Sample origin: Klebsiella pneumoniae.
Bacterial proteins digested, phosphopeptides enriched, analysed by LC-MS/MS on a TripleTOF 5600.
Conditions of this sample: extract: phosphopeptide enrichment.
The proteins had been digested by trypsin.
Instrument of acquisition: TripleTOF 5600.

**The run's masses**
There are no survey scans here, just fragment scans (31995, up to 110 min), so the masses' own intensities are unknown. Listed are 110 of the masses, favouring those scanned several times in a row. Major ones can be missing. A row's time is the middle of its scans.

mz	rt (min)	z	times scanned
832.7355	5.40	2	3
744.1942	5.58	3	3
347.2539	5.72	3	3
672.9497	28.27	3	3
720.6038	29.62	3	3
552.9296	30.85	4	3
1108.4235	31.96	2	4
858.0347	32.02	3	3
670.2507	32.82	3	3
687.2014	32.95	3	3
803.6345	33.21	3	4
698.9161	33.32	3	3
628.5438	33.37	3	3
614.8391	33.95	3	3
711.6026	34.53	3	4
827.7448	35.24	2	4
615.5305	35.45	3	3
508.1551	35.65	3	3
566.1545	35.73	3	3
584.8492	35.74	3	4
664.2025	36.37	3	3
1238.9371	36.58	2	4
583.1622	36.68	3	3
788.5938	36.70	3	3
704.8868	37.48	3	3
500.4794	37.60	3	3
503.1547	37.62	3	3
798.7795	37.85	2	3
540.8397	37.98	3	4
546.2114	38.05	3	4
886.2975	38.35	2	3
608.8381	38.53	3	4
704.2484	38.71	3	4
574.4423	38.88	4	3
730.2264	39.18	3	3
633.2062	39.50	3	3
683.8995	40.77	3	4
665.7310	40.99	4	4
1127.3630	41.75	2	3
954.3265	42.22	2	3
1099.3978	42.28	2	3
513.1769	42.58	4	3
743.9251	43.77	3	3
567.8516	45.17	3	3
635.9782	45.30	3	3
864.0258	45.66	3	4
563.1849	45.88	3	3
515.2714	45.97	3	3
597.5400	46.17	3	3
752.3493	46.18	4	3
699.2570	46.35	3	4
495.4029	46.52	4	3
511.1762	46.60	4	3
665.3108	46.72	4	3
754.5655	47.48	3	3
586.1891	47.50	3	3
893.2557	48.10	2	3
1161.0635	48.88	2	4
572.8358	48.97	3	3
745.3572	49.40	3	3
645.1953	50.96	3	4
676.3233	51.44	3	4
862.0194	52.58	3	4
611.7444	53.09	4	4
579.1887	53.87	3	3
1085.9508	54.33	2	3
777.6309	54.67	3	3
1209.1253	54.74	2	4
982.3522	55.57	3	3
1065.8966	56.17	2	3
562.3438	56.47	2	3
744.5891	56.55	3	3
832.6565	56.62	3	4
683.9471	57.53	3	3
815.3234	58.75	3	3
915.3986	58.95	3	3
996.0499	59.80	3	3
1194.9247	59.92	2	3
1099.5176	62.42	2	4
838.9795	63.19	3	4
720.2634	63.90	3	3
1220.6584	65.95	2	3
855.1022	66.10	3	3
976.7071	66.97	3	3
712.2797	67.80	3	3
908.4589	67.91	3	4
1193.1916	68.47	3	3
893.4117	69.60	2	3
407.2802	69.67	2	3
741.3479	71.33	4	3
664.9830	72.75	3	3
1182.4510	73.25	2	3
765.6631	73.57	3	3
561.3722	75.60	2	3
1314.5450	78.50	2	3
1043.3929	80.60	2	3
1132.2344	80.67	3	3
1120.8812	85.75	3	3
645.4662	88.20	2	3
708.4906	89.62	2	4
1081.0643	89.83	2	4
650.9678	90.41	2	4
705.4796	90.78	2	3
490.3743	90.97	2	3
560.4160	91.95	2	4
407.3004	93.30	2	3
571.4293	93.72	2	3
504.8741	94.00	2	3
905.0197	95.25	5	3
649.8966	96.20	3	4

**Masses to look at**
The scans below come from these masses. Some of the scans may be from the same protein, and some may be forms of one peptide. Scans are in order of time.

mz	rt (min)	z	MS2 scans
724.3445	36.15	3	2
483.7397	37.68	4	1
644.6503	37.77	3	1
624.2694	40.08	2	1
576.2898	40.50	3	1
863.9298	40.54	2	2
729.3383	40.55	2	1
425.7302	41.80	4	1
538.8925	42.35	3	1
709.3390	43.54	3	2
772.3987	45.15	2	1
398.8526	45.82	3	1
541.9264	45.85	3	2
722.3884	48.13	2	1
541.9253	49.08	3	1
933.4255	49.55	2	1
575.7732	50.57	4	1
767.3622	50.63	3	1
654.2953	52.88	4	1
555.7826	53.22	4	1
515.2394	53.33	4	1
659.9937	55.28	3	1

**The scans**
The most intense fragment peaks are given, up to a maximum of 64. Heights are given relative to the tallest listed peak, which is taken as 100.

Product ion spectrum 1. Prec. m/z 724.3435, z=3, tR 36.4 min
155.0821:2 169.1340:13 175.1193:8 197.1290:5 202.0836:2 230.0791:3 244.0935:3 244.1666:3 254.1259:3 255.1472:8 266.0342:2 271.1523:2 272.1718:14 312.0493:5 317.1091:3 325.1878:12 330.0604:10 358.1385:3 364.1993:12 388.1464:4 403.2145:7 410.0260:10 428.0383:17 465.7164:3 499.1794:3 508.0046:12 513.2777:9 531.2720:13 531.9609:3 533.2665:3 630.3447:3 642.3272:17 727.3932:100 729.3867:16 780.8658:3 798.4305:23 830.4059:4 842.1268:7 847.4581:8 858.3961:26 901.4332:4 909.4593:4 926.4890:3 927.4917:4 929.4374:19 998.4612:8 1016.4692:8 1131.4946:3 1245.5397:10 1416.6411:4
Labelled peaks:
- y1 +R, 175.1193
- y2 +P, 272.1718
- y3 +M, 403.2145
- y4 +Q, 531.2720
- y5 +V, 630.3447
- y6 +P, 727.3932
- y6^2, 364.1993
- y7 +A, 798.4305
- y8 +Q, 926.4890
- b2 +NR, 271.1523
- b4 +LE, 513.2777
- b5 +E, 642.3272
- b7 +SE, 858.3961
- b8 +A, 929.4374
- b9 +S, 1016.4692
- b11 +ND, 1245.5397
- y2-NH3, 255.1472
- y8-NH3, 909.4593
- b2-NH3, 254.1259
- b9-H2O, 998.4612
- a7, 830.4059
- a8, 901.4332
- int PV-CO, 169.1340
- int PV, 197.1290
- int SN, 202.0836
- int ND, 230.0791
- int DQ, 244.0935
- int SND, 317.1091
- int PVQ, 325.1878
- int NDQ, 358.1385
- int ASND, 388.1464
- y8 13C, 927.4917
Match: NRLEESEASNDQAPVQMPR
Confidence: 99%

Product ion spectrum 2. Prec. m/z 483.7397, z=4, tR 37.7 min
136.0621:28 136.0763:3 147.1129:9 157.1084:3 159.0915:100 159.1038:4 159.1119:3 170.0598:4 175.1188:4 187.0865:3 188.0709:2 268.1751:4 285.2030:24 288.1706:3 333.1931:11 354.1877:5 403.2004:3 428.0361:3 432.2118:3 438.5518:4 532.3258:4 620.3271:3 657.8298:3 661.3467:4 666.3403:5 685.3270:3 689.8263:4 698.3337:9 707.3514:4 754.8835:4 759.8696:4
Labelled peaks:
- y1 +K, 147.1129
- y2 +W, 333.1931
- y4 +TW, 620.3271
- y5 +S, 707.3514
- b2 +RK, 285.2030
- b2-NH3, 268.1751
- b6-NH3^2, 432.2118
- b11-H2O^2, 698.3337
- Y immonium, 136.0763
- W immonium, 159.0915
Match: RKPY(ph)VRPM(ox)TSTWWK
Confidence: 60%
Could also be: RKPYVRPM(ox)T(ph)STWWK (confidence 25%); RKPYVRPM(ox)TS(ph)TWWK (confidence 5%)
The doubt is over which residue is modified.

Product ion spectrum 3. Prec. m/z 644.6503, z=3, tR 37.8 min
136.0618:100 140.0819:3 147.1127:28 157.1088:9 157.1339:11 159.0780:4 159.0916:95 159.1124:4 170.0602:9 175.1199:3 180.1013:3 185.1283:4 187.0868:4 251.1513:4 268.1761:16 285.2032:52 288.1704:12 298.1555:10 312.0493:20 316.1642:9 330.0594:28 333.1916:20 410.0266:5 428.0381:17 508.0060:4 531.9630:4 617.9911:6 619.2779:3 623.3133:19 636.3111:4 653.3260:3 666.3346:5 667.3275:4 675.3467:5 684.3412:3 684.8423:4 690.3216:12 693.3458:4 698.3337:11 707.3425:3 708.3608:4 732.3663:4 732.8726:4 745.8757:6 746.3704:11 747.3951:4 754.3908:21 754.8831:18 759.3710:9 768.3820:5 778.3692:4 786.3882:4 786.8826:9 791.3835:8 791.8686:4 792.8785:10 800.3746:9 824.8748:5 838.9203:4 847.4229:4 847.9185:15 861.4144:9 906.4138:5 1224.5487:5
Labelled peaks:
- y1 +K, 147.1127
- y2 +W, 333.1916
- b2 +RK, 285.2032
- b12^2, 800.3746
- y2-NH3, 316.1642
- y5-NH3, 690.3216
- b2-NH3, 268.1761
- b11-H2O^2, 698.3337
- b12-NH3^2, 791.8686
- precursor-CH4SO^3, 623.3133
- W immonium, 159.0916
Match: RKPY(ph)VRPM(ox)TSTWWK
Confidence: 30%
Could also be: RKPYVRPM(ox)T(ph)STWWK (confidence 25%); RKPYVRPM(ox)TS(ph)TWWK (confidence 25%); RKPYVRPM(ox)TST(ph)WWK (confidence 10%)
The doubt is over which residue is modified.

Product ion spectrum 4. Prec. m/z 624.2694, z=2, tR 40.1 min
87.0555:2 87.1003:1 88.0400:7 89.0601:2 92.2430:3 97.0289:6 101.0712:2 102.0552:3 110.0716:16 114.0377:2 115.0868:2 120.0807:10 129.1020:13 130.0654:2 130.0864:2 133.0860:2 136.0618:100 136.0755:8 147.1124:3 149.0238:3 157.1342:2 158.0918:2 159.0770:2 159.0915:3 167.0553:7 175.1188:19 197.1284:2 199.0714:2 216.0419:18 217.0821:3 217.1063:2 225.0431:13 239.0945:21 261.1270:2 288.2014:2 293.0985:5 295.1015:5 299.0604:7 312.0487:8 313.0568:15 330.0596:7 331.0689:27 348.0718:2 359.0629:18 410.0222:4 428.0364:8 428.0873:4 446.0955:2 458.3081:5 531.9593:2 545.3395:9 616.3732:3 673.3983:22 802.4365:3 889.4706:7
Labelled peaks:
- y1 +R, 175.1188
- y2 +L, 288.2014
- y4 +GL, 458.3081
- y5 +S, 545.3395
- y6 +A, 616.3732
- y7 +G, 673.3983
- y8 +E, 802.4365
- y9 +S, 889.4706
- b2 +DY(ph), 359.0629
- b3 +S, 446.0955
- y1-NH3, 158.0918
- b3-H2O, 428.0873
- a1, 88.0400
- a2, 331.0689
- E immonium, 102.0552
- Y immonium, 136.0755
- Y(ph) immonium, 216.0419
Match: DY(ph)SEGASGLLR
Confidence: 99%

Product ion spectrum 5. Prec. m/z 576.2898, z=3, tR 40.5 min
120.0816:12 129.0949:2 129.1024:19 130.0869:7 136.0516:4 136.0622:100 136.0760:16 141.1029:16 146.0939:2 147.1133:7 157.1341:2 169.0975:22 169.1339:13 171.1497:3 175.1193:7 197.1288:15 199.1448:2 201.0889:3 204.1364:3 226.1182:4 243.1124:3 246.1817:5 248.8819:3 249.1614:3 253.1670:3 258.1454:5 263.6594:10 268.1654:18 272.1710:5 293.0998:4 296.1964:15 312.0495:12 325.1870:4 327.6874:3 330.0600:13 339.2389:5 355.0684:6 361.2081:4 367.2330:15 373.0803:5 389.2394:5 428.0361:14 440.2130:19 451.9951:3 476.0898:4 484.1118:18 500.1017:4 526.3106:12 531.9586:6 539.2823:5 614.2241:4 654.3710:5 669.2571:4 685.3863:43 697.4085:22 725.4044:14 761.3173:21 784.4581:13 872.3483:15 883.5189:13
Labelled peaks:
- y1 +K, 147.1133
- y3 +LE, 389.2394
- y5 +Y(ph)E, 761.3173
- b4, 526.3106
- b4^2, 263.6594
- b5 +Q, 654.3710
- b5^2, 327.6874
- b6 +A, 725.4044
- y1-H2O, 129.1024
- y1-NH3, 130.0869
- y2-H2O, 258.1454
- y6-NH3, 872.3483
- b2-NH3, 253.1670
- a6, 697.4085
- Y immonium, 136.0760
Match: LRQQQALQY(ph)ELEK
Confidence: 99%
Probably mixed in: APVVVPAGVDVK, charge 2, m/z 575.85; its peaks: b2 169.0975, y2 246.1817, b3 268.1654, y3 361.2081, b4 367.2330, y7 685.3863, y8 784.4581

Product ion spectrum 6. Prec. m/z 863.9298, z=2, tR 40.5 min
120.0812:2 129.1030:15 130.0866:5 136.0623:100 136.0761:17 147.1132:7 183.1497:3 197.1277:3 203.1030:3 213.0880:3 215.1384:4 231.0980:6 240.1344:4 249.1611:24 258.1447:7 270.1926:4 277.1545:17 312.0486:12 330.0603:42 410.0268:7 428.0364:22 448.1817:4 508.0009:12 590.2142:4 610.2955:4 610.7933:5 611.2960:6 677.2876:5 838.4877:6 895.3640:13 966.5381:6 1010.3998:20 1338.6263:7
Labelled peaks:
- y1 +K, 147.1132
- b2 +LR, 270.1926
- b7, 838.4877
- b8 +Q, 966.5381
- b10 +Y(ph)E, 1338.6263
- y1-H2O, 129.1030
- y1-NH3, 130.0866
- y2-H2O, 258.1447
- Y immonium, 136.0761
Match: LRQQQALQY(ph)ELEK
Confidence: 90%

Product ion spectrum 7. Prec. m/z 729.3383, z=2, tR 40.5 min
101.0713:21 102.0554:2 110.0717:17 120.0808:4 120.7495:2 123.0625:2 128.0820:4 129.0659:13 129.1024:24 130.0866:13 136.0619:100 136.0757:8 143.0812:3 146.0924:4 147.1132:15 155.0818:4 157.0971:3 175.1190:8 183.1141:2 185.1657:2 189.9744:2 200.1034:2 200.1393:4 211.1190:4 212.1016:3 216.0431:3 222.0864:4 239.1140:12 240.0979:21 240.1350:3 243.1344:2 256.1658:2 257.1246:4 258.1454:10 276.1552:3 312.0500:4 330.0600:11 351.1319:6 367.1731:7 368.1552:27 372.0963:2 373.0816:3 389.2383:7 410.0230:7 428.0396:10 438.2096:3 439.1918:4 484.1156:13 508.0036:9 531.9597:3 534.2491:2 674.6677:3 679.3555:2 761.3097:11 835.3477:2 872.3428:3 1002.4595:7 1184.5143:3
Relative to scan 5, this peptide measures about 269.19 Da lighter. The peaks in common include that scan's y1, y3 and y5. Shifted by that mass: that scan's b4 to 257.1246 (b2 here).
Labelled peaks:
- y1 +K, 147.1132
- y2 +E, 276.1552
- y3 +L, 389.2383
- y5 +Y(ph)E, 761.3097
- y7 +LQ, 1002.4595
- b2 +QQ, 257.1246
- y1-H2O, 129.1024
- y1-NH3, 130.0866
- y2-H2O, 258.1454
- y6-NH3, 872.3428
- y9-NH3, 1184.5143
- b2-H2O, 239.1140
- b2-NH3, 240.0979
- b3-H2O, 367.1731
- b3-NH3, 368.1552
- b4-H2O, 438.2096
- b4-NH3, 439.1918
- b6-H2O, 679.3555
- a1, 101.0713
- E immonium, 102.0554
- Y immonium, 136.0757
- Y(ph) immonium, 216.0431
Match: QQQALQY(ph)ELEK
Confidence: 99%

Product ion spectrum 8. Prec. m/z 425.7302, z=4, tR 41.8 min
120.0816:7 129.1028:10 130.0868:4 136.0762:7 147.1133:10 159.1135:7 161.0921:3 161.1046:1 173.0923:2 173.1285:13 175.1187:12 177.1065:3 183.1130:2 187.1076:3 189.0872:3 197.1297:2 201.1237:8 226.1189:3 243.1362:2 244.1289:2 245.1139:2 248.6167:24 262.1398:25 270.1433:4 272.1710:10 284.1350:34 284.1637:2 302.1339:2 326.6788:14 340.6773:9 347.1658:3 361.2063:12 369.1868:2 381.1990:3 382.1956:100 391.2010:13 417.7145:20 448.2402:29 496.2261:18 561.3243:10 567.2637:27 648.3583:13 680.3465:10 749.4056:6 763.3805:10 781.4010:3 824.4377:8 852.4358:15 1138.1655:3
Labelled peaks:
- y1 +K, 147.1133
- y2 +D, 262.1398
- y3 +V, 361.2063
- y4 +S, 448.2402
- y5 +L, 561.3243
- y6 +S, 648.3583
- y7 +T, 749.4056
- b3 +RSH, 381.1990
- b4 +D, 496.2261
- b4^2, 248.6167
- b5 +A, 567.2637
- b5^2, 284.1350
- b6 +L, 680.3465
- b6^2, 340.6773
- b7 +T, 781.4010
- b7^2, 391.2010
- b8 +A, 852.4358
- y1-H2O, 129.1028
- y1-NH3, 130.0868
- y2-H2O, 244.1289
- y2-NH3, 245.1139
- b7-H2O, 763.3805
- b7-H2O^2, 382.1956
- b8-H2O^2, 417.7145
- a8, 824.4377
- int SV-CO, 159.1135
- int TS-CO, 161.0921
- int TA, 173.0923
- int VT-CO, 173.1285
- int VT-H2O, 183.1130
- int SV, 187.1076
- int TS, 189.0872
- int VT, 201.1237
- int SVD, 302.1339
Match: RSHDALTAVTSLSVDK
Confidence: 99%

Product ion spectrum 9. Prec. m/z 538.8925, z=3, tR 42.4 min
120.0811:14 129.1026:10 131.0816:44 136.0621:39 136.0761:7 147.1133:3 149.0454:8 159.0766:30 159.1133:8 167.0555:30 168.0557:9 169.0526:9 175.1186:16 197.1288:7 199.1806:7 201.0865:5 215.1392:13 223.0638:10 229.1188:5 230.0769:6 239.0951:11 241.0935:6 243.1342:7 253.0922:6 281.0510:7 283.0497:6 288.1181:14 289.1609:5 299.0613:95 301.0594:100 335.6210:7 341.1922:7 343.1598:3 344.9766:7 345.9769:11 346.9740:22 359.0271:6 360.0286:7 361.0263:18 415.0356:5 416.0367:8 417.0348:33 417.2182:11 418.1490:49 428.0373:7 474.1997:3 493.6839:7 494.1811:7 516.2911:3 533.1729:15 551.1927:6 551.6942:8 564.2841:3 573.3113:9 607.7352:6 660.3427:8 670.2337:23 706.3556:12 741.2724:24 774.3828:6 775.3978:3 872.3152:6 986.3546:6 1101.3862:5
Labelled peaks:
- y1 +R, 175.1186
- y2 +Y(ph), 418.1490
- y3 +D, 533.1729
- y4 +H, 670.2337
- y4^2, 335.6210
- y5 +A, 741.2724
- y6 +M, 872.3152
- y7 +N, 986.3546
- y7^2, 493.6839
- y8 +D, 1101.3862
- y8^2, 551.1927
- y9^2 +L, 607.7352
- b2 +SA, 159.0766
- b3 +E, 288.1181
- a2, 131.0816
- int LDN, 343.1598
- int LDNM, 474.1997
- Y immonium, 136.0761
- y7^2 13C, 494.1811
- y8^2 13C, 551.6942
Match: SAELLDNMAHDY(ph)R
Confidence: 99%

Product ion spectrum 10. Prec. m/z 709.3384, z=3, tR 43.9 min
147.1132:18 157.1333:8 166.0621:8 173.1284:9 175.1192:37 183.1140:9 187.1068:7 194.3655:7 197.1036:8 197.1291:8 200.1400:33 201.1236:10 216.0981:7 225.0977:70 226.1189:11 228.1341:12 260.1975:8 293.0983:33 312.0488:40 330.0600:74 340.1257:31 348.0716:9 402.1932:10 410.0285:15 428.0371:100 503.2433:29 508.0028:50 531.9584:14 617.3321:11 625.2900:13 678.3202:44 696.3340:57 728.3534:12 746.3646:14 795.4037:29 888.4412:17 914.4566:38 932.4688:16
Labelled peaks:
- y1 +K, 147.1132
- b2 +SH, 225.0977
- b3 +D, 340.1257
- b6 +ALT, 625.2900
- b7 +A, 696.3340
- b8 +V, 795.4037
- y4-H3PO4, 402.1932
- y5-H3PO4, 503.2433
- y7-H3PO4, 746.3646
- y9-H3PO4, 932.4688
- b7-H2O, 678.3202
- a2, 197.1036
Match: SHDALTAVTSLSVDKTS(ph)GEK
Confidence: 70%
Could also be: SHDALTAVTSLSVDKT(ph)SGEK (confidence 25%)
The doubt is over which residue is modified.

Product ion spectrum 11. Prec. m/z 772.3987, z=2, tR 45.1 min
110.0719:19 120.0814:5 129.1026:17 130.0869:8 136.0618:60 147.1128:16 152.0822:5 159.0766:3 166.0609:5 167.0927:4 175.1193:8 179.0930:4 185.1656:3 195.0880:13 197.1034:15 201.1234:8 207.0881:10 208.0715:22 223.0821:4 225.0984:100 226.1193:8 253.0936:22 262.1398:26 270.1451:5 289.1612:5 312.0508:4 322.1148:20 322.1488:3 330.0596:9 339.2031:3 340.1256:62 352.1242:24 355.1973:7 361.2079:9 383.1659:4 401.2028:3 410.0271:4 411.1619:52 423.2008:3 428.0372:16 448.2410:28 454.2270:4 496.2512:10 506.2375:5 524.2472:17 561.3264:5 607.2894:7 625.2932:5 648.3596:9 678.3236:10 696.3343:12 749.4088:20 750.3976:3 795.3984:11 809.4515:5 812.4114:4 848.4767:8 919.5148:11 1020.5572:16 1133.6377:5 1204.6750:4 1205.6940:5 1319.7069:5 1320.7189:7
Compared with scan 8, the neutral mass is about 156.11 Da lighter. Recurring here: scan 8's y1, y2, y3, y4, y5, y6 and y7. Moved by the same mass: that scan's b4 to 340.1256 (b3 here), b5 to 411.1619 (b4 here), b6 to 524.2472 (b5 here), b7 to 625.2932 (b6 here), b8 to 696.3343 (b7 here).
Labelled peaks:
- y1 +K, 147.1128
- y2 +D, 262.1398
- y3 +V, 361.2079
- y4 +S, 448.2410
- y5 +L, 561.3264
- y6 +S, 648.3596
- y7 +T, 749.4088
- y8 +V, 848.4767
- y9 +A, 919.5148
- y10 +T, 1020.5572
- y11 +L, 1133.6377
- y12 +A, 1204.6750
- y13 +D, 1319.7069
- b2 +SH, 225.0984
- b3 +D, 340.1256
- b4 +A, 411.1619
- b5 +L, 524.2472
- b6 +T, 625.2932
- b7 +A, 696.3343
- b8 +V, 795.3984
- y1-H2O, 129.1026
- y1-NH3, 130.0869
- b2-H2O, 207.0881
- b3-H2O, 322.1148
- b5-H2O, 506.2375
- b6-H2O, 607.2894
- b7-H2O, 678.3236
- a2, 197.1034
- a4, 383.1659
- a5, 496.2512
- int VT, 201.1234
- int HD, 253.0936
- int DALT, 401.2028
- H immonium, 110.0719
- y13 13C, 1320.7189
Match: SHDALTAVTSLSVDK
Confidence: 99%

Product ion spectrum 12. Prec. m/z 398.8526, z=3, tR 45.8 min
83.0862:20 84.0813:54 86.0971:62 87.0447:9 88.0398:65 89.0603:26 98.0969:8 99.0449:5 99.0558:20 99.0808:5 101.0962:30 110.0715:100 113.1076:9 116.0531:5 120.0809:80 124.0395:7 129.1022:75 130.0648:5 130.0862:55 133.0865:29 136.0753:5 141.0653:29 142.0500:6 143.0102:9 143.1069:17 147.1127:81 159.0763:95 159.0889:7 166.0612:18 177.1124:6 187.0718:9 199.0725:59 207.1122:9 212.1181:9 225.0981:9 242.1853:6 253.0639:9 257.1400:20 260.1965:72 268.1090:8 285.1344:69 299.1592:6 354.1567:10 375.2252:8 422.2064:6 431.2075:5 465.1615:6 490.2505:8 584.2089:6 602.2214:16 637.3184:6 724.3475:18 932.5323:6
Labelled peaks:
- y1 +K, 147.1127
- y2 +L, 260.1965
- y3 +D, 375.2252
- y4 +D, 490.2505
- y5 +F, 637.3184
- y6 +S, 724.3475
- y7^2 +H, 431.2075
- b2 +DA, 187.0718
- y1-H2O, 129.1022
- y1-NH3, 130.0862
- y2-H2O, 242.1853
- y7-H2O^2, 422.2064
- a1, 88.0398
- a2, 159.0763
- int HS, 225.0981
- int FH-CO, 257.1400
- int FH, 285.1344
- int SFDD, 465.1615
- K-NH3 immonium, 84.0813
- L/I immonium, 86.0971
- H immonium, 110.0715
- F immonium, 120.0809
Match: DAFHSFDDLK
Confidence: 99%

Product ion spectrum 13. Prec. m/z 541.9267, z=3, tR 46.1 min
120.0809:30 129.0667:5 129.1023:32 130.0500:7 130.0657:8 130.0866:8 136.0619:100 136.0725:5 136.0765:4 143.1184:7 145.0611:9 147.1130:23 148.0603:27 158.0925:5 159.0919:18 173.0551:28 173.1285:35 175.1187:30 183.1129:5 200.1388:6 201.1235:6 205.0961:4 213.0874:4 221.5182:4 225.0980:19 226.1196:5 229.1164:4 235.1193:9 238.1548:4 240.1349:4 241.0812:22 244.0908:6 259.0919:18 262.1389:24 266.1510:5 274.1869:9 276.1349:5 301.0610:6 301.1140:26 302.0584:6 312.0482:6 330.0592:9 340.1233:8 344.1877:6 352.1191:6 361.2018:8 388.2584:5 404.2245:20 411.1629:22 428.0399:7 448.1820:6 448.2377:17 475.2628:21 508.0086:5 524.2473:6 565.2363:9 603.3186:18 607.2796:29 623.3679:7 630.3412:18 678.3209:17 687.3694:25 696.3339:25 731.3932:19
Relative to scan 11, this peptide measures about 79.98 Da heavier. Shared peaks include scan 11's b3, b4, b5, b7, y1, y2, y3 and y4.
Labelled peaks:
- y1 +K, 147.1130
- y2 +D, 262.1389
- y3 +V, 361.2018
- y4 +S, 448.2377
- b2 +SH, 225.0980
- b3 +D, 340.1233
- b4 +A, 411.1629
- b5 +L, 524.2473
- b7 +TA, 696.3339
- y1-H2O, 129.1023
- y1-NH3, 130.0866
- y3-NH3, 344.1877
- y6-H3PO4, 630.3412
- y7-H3PO4, 731.3932
- b6-H2O, 607.2796
- b7-H2O, 678.3209
Match: SHDALTAVTS(ph)LSVDK
Confidence: 85%
Could also be: SHDALTAVT(ph)SLSVDK (confidence 10%)
The doubt is over which residue is modified.

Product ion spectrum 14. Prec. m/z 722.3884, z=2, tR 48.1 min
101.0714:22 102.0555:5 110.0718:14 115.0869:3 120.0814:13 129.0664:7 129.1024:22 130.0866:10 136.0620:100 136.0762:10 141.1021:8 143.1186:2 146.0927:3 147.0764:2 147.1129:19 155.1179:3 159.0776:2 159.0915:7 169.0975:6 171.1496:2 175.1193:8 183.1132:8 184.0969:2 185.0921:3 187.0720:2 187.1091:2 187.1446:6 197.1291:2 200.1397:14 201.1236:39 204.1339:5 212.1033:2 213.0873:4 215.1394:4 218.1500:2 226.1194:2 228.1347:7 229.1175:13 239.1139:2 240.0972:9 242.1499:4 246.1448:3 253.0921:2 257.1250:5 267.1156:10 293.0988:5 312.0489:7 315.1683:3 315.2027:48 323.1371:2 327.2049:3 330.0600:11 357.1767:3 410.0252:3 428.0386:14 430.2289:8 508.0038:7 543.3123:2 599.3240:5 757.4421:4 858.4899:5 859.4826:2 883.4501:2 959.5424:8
Labelled peaks:
- y1 +K, 147.1129
- y2 +A, 218.1500
- y3 +P, 315.2027
- y4 +D, 430.2289
- y5 +L, 543.3123
- y7 +TL, 757.4421
- y8 +T, 858.4899
- y9 +T, 959.5424
- b2 +DL, 229.1175
- b3 +Q, 357.1767
- y1-H2O, 129.1024
- y1-NH3, 130.0866
- y2-H2O, 200.1397
- y11-H2O^2, 599.3240
- b8-H2O, 883.4501
- a2, 201.1236
- Q immonium, 101.0714
Match: DLQQTTTLLDPAK
Confidence: 99%

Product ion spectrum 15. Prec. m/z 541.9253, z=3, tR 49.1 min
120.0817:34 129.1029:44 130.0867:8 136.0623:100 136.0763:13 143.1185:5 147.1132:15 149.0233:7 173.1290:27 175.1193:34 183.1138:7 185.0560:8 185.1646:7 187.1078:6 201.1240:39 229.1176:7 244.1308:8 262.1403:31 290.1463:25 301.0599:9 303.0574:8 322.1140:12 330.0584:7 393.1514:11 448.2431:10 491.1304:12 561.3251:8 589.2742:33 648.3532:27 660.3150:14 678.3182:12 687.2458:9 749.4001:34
Same precursor as scan 13, but 3 min later. A modification may sit on another residue here, which would move the fragments between the two sites. Recurring here: that scan's y1, y2 and y4.
Labelled peaks:
- y1 +K, 147.1132
- y2 +D, 262.1403
- y4 +SV, 448.2431
- y5 +L, 561.3251
- y6 +S, 648.3532
- y7 +T, 749.4001
- b4, 491.1304
- y1-H2O, 129.1029
- y1-NH3, 130.0867
- y2-H2O, 244.1308
- b3-H3PO4, 322.1140
- b4-H3PO4, 393.1514
- b6-H2O, 687.2458
- b7-H3PO4, 678.3182
Match: S(ph)HDALTAVTSLSVDK
Confidence: 99%

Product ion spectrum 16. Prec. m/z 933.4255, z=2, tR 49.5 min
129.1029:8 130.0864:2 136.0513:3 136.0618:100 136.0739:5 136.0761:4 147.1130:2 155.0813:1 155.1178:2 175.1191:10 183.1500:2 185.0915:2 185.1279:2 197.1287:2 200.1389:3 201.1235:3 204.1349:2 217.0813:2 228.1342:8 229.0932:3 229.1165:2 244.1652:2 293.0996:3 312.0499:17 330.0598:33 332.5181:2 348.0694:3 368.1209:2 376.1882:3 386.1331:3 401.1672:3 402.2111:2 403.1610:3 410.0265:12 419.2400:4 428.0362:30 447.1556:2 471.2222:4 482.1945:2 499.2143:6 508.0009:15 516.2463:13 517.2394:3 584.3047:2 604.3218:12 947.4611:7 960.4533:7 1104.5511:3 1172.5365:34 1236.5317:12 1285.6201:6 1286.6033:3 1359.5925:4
Labelled peaks:
- y1 +R, 175.1191
- y3 +PF, 419.2400
- y5 +AN, 604.3218
- y11, 1236.5317
- b4, 403.1610
- b5 +L, 516.2463
- y3-NH3, 402.2111
- y9-CH4SO, 960.4533
- y11-CH4SO, 1172.5365
- y12-CH4SO, 1285.6201
- b4-NH3, 386.1331
- b5-NH3, 499.2143
Match: SSNNLLPDSM(ox)ADANPFR as its M+1 isotope
Confidence: 80%

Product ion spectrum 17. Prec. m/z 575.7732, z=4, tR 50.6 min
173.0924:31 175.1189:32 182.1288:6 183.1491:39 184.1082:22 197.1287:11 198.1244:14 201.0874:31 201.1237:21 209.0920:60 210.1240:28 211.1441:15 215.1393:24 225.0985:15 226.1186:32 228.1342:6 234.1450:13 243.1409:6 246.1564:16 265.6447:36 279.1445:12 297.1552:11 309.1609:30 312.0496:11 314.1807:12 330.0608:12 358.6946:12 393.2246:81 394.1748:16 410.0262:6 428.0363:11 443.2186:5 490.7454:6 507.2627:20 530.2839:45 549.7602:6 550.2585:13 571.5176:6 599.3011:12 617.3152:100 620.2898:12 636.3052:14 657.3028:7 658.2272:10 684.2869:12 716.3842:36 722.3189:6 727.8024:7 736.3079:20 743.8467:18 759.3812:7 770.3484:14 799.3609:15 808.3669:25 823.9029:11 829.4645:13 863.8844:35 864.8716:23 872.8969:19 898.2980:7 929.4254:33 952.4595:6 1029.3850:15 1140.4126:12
Labelled peaks:
- y1 +R, 175.1189
- y2 +A, 246.1564
- y3 +F, 393.2246
- y4 +H, 530.2839
- y4^2, 265.6447
- y5 +S, 617.3152
- y5^2, 309.1609
- y6 +V, 716.3842
- y6^2, 358.6946
- y7 +L, 829.4645
- y11^2, 743.8467
- y12^2 +E, 808.3669
- y13^2 +E, 872.8969
- y14^2 +L, 929.4254
- b3 +NKA, 314.1807
- b4 +E, 443.2186
- b11^2, 736.3079
- y5-H2O, 599.3011
- y12-H2O^2, 799.3609
- y13-H2O^2, 863.8844
- b2-NH3, 226.1186
- b3-NH3, 297.1552
- b11-NH3^2, 727.8024
- precursor-NH3^4, 571.5176
- int AE-CO, 173.0924
- int AE, 201.0874
- int SH, 225.0985
- int EEY(ph)R, 658.2272
Match: NKAELEEY(ph)REELVSHFAR
Confidence: 99%

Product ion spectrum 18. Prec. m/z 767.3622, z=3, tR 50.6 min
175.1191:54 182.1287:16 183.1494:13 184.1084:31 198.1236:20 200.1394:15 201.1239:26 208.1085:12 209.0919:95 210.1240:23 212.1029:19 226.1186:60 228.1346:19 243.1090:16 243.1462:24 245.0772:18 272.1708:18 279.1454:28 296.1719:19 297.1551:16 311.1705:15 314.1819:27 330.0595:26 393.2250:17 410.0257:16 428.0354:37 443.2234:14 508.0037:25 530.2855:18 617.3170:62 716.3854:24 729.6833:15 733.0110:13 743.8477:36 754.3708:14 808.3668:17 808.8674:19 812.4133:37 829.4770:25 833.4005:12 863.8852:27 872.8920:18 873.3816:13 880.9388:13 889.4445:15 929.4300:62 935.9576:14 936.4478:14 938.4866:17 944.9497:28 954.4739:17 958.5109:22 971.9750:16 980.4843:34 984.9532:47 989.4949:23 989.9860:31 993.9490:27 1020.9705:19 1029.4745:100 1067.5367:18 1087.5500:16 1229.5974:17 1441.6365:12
The same neutral mass as scan 17, in a different charge state and at about the same time. Shared peaks include that scan's y4, y5, y6, y7, y11^2, y12^2, y13^2 and y14^2.
Labelled peaks:
- y1 +R, 175.1191
- y3 +FA, 393.2250
- y4 +H, 530.2855
- y5 +S, 617.3170
- y6 +V, 716.3854
- y7 +L, 829.4770
- y8 +E, 958.5109
- y9 +E, 1087.5500
- y11^2 +Y(ph)R, 743.8477
- y12^2 +E, 808.3668
- y13^2 +E, 872.8920
- y14^2 +L, 929.4300
- y15^2 +E, 993.9490
- y16^2 +A, 1029.4745
- b2 +NK, 243.1462
- b3 +A, 314.1819
- b4 +E, 443.2234
- y13-H2O^2, 863.8852
- y15-H2O^2, 984.9532
- y16-NH3^2, 1020.9705
- b2-NH3, 226.1186
- b3-H2O, 296.1719
- b3-NH3, 297.1551
- int KA, 200.1394
- y12^2 13C, 808.8674
Match: NKAELEEY(ph)REELVSHFAR
Confidence: 99%

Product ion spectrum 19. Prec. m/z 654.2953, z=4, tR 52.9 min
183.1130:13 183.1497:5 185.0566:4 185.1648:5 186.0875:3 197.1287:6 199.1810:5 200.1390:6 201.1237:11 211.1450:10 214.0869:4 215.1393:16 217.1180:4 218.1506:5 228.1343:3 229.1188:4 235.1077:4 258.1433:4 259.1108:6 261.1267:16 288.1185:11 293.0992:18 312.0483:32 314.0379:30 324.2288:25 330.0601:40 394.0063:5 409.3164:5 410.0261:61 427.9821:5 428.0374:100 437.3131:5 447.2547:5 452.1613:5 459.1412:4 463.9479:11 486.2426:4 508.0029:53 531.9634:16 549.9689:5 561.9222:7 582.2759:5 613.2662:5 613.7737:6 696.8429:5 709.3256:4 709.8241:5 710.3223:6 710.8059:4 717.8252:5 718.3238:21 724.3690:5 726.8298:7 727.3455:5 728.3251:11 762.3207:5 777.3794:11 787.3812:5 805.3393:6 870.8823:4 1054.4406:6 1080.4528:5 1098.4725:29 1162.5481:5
Labelled peaks:
- y2 +AK, 218.1506
- y4 +HM, 486.2426
- y6 +YQ, 777.3794
- y10^2, 709.3256
- y13^2 +AHD, 870.8823
- b3 +SAE, 288.1185
- b15^3, 613.2662
- b17^3 +YQ, 710.3223
- y2-H2O, 200.1390
- y2-NH3, 201.1237
- y17-H2O^2, 1098.4725
- y10^2 13C, 709.8241
Match: SAELLDNMAHDY(ph)RQLYQHMAK
Confidence: 25%
Could also be: SAELLDNMAHDYRQLY(ph)QHMAK (confidence 25%)
The doubt is over which residue is modified.

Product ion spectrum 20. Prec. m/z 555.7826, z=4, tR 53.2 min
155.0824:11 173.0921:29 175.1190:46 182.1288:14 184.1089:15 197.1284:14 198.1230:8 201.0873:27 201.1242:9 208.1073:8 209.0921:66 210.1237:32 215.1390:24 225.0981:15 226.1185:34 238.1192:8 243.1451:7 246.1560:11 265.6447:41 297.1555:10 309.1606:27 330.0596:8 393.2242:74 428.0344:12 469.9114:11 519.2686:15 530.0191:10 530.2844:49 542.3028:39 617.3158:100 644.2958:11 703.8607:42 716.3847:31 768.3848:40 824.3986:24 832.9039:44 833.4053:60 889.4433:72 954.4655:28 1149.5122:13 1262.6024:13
Against scan 17, the neutral mass is about 79.96 Da lighter. Shared peaks include scan 17's y1, y2, y3, y4, y4^2, y5, y5^2 and y6. Shifted by that mass, divided by the ion's charge: scan 17's y11^2 to 703.8607, y12^2 to 768.3848, y13^2 to 832.9039, y14^2 to 889.4433.
Labelled peaks:
- y1 +R, 175.1190
- y2 +A, 246.1560
- y3 +F, 393.2242
- y4 +H, 530.2844
- y4^2, 265.6447
- y5 +S, 617.3158
- y5^2, 309.1606
- y6 +V, 716.3847
- y11^2, 703.8607
- y12^2 +E, 768.3848
- y13^2 +E, 832.9039
- y14^2 +L, 889.4433
- b2 +NK, 243.1451
- b10, 1262.6024
- y13-NH3^2, 824.3986
- b2-NH3, 226.1185
- b3-NH3, 297.1555
- int AE-CO, 173.0921
- int AE, 201.0873
- int SH, 225.0981
- y13^2 13C, 833.4053
Match: NKAELEEYREELVSHFAR
Confidence: 99%

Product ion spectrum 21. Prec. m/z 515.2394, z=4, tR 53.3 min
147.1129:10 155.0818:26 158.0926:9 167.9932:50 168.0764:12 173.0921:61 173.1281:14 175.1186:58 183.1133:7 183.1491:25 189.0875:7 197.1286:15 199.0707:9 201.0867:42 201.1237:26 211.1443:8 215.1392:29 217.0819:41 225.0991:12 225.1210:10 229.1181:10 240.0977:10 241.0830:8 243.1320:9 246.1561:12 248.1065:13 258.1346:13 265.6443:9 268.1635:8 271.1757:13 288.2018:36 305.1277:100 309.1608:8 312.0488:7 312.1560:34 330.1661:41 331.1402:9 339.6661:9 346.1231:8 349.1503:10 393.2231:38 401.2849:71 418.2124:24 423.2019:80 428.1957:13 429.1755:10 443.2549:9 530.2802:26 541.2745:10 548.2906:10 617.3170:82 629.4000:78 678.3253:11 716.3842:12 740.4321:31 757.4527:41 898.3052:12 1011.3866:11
Against scan 17, this peptide measures about 242.14 Da lighter. The peaks in common include scan 17's y1, y2, y3, y4, y4^2, y5, y5^2 and y6. Shifted by that mass: that scan's b4 to 201.0867 (b2 here).
Labelled peaks:
- y1 +R, 175.1186
- y2 +A, 246.1561
- y3 +F, 393.2231
- y4 +H, 530.2802
- y4^2, 265.6443
- y5 +S, 617.3170
- y5^2, 309.1608
- y6 +V, 716.3842
- b2 +AE, 201.0867
- y1-NH3, 158.0926
- a2, 173.0921
Match: AELEEY(ph)REELVSHFAR
Confidence: 90%
Probably mixed in: ISELSEEQIDILR, charge 3, m/z 515.61; its peaks: b2 201.1237, y2 288.2018, b3 330.1661, y3 401.2849, y5 629.4000, y6 757.4527

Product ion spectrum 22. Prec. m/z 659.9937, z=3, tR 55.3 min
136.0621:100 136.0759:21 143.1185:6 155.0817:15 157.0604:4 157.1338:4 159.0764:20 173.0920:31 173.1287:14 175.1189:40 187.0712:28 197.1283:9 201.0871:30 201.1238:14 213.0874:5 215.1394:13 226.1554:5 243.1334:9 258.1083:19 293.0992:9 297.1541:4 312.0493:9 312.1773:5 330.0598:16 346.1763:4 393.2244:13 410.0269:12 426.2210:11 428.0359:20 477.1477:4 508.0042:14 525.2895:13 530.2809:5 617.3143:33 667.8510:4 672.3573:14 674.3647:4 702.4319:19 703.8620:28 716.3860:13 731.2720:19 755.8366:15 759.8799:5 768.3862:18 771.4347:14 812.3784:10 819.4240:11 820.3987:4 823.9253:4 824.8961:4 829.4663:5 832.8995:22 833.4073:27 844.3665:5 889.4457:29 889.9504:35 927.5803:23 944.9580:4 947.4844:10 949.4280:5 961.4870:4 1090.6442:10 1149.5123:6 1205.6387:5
Against scan 21, the neutral mass is about 79.97 Da lighter. The peaks in common include scan 21's b2, y1, y3, y4, y5 and y6.
Labelled peaks:
- y1 +R, 175.1189
- y3 +FA, 393.2244
- y4 +H, 530.2809
- y5 +S, 617.3143
- y6 +V, 716.3860
- y7 +L, 829.4663
- y11^2, 703.8620
- y12^2 +E, 768.3862
- y13^2 +E, 832.8995
- y14^2 +L, 889.4457
- b2 +AE, 201.0871
- b9, 1149.5123
- y15-H2O^2, 944.9580
- a2, 173.0920
- Y immonium, 136.0759
- y13^2 13C, 833.4073
- y14^2 13C, 889.9504
Match: AELEEYREELVSHFAR
Confidence: 99%

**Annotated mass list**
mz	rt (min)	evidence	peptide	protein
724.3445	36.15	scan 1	NRLEESEASNDQAPVQMPR	Z-ring associated protein G (A0A5C2LNC0)
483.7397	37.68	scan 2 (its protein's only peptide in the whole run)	RKPY(ph)VRPM(ox)TSTWWK (site uncertain)	frdC (rests on one peptide)
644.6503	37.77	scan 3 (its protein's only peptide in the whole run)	RKPY(ph)VRPM(ox)TSTWWK (site uncertain)	frdC (rests on one peptide)
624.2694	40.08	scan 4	DY(ph)SEGASGLLR	Z-ring associated protein G (A0A5C2LNC0)
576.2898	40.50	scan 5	LRQQQALQY(ph)ELEK	Z-ring associated protein G (A0A5C2LNC0)
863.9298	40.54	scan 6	LRQQQALQY(ph)ELEK	Z-ring associated protein G (A0A5C2LNC0)
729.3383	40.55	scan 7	QQQALQY(ph)ELEK	Z-ring associated protein G (A0A5C2LNC0)
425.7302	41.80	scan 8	RSHDALTAVTSLSVDK	rpmF
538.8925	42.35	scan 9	SAELLDNMAHDY(ph)R	Z-ring associated protein G (A0A5C2LNC0)
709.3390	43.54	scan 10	SHDALTAVTSLSVDKTS(ph)GEK (site uncertain)	rpmF
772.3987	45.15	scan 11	SHDALTAVTSLSVDK	rpmF
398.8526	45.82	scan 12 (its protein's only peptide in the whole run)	DAFHSFDDLK	artJ (rests on one peptide)
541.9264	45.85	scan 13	SHDALTAVTS(ph)LSVDK (site uncertain)	rpmF
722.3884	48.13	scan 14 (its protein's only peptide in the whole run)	DLQQTTTLLDPAK	malM (rests on one peptide)
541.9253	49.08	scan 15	S(ph)HDALTAVTSLSVDK	rpmF
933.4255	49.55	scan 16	SSNNLLPDSM(ox)ADANPFR as its M+1 isotope (uncertain)	Z-ring associated protein G (A0A5C2LNC0), if the peptide is right
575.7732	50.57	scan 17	NKAELEEY(ph)REELVSHFAR	Z-ring associated protein G (A0A5C2LNC0)
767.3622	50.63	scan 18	NKAELEEY(ph)REELVSHFAR	Z-ring associated protein G (A0A5C2LNC0)
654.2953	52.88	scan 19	SAELLDNMAHDY(ph)RQLYQHMAK (only a guess)	Z-ring associated protein G (A0A5C2LNC0), if the peptide is right
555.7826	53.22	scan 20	NKAELEEYREELVSHFAR	Z-ring associated protein G (A0A5C2LNC0)
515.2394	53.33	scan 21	AELEEY(ph)REELVSHFAR	Z-ring associated protein G (A0A5C2LNC0)
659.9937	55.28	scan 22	AELEEYREELVSHFAR	Z-ring associated protein G (A0A5C2LNC0)

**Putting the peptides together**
- Scans 1, 4, 5, 6, 7, 9, 17, 18, 20, 21 and 22: 7 peptides of Z-ring associated protein G (FZ928_23910, A0A5C2LNC0). These scans cover residues 28-71 and 97-126 of its 132 residues. Scans 16 and 19 may belong here too.
- Scans 8, 10, 11, 13 and 15: 3 peptides of Large ribosomal subunit protein bL32 (rpmF, A6T7E9). These scans cover residues 17-37 of its 57 residues.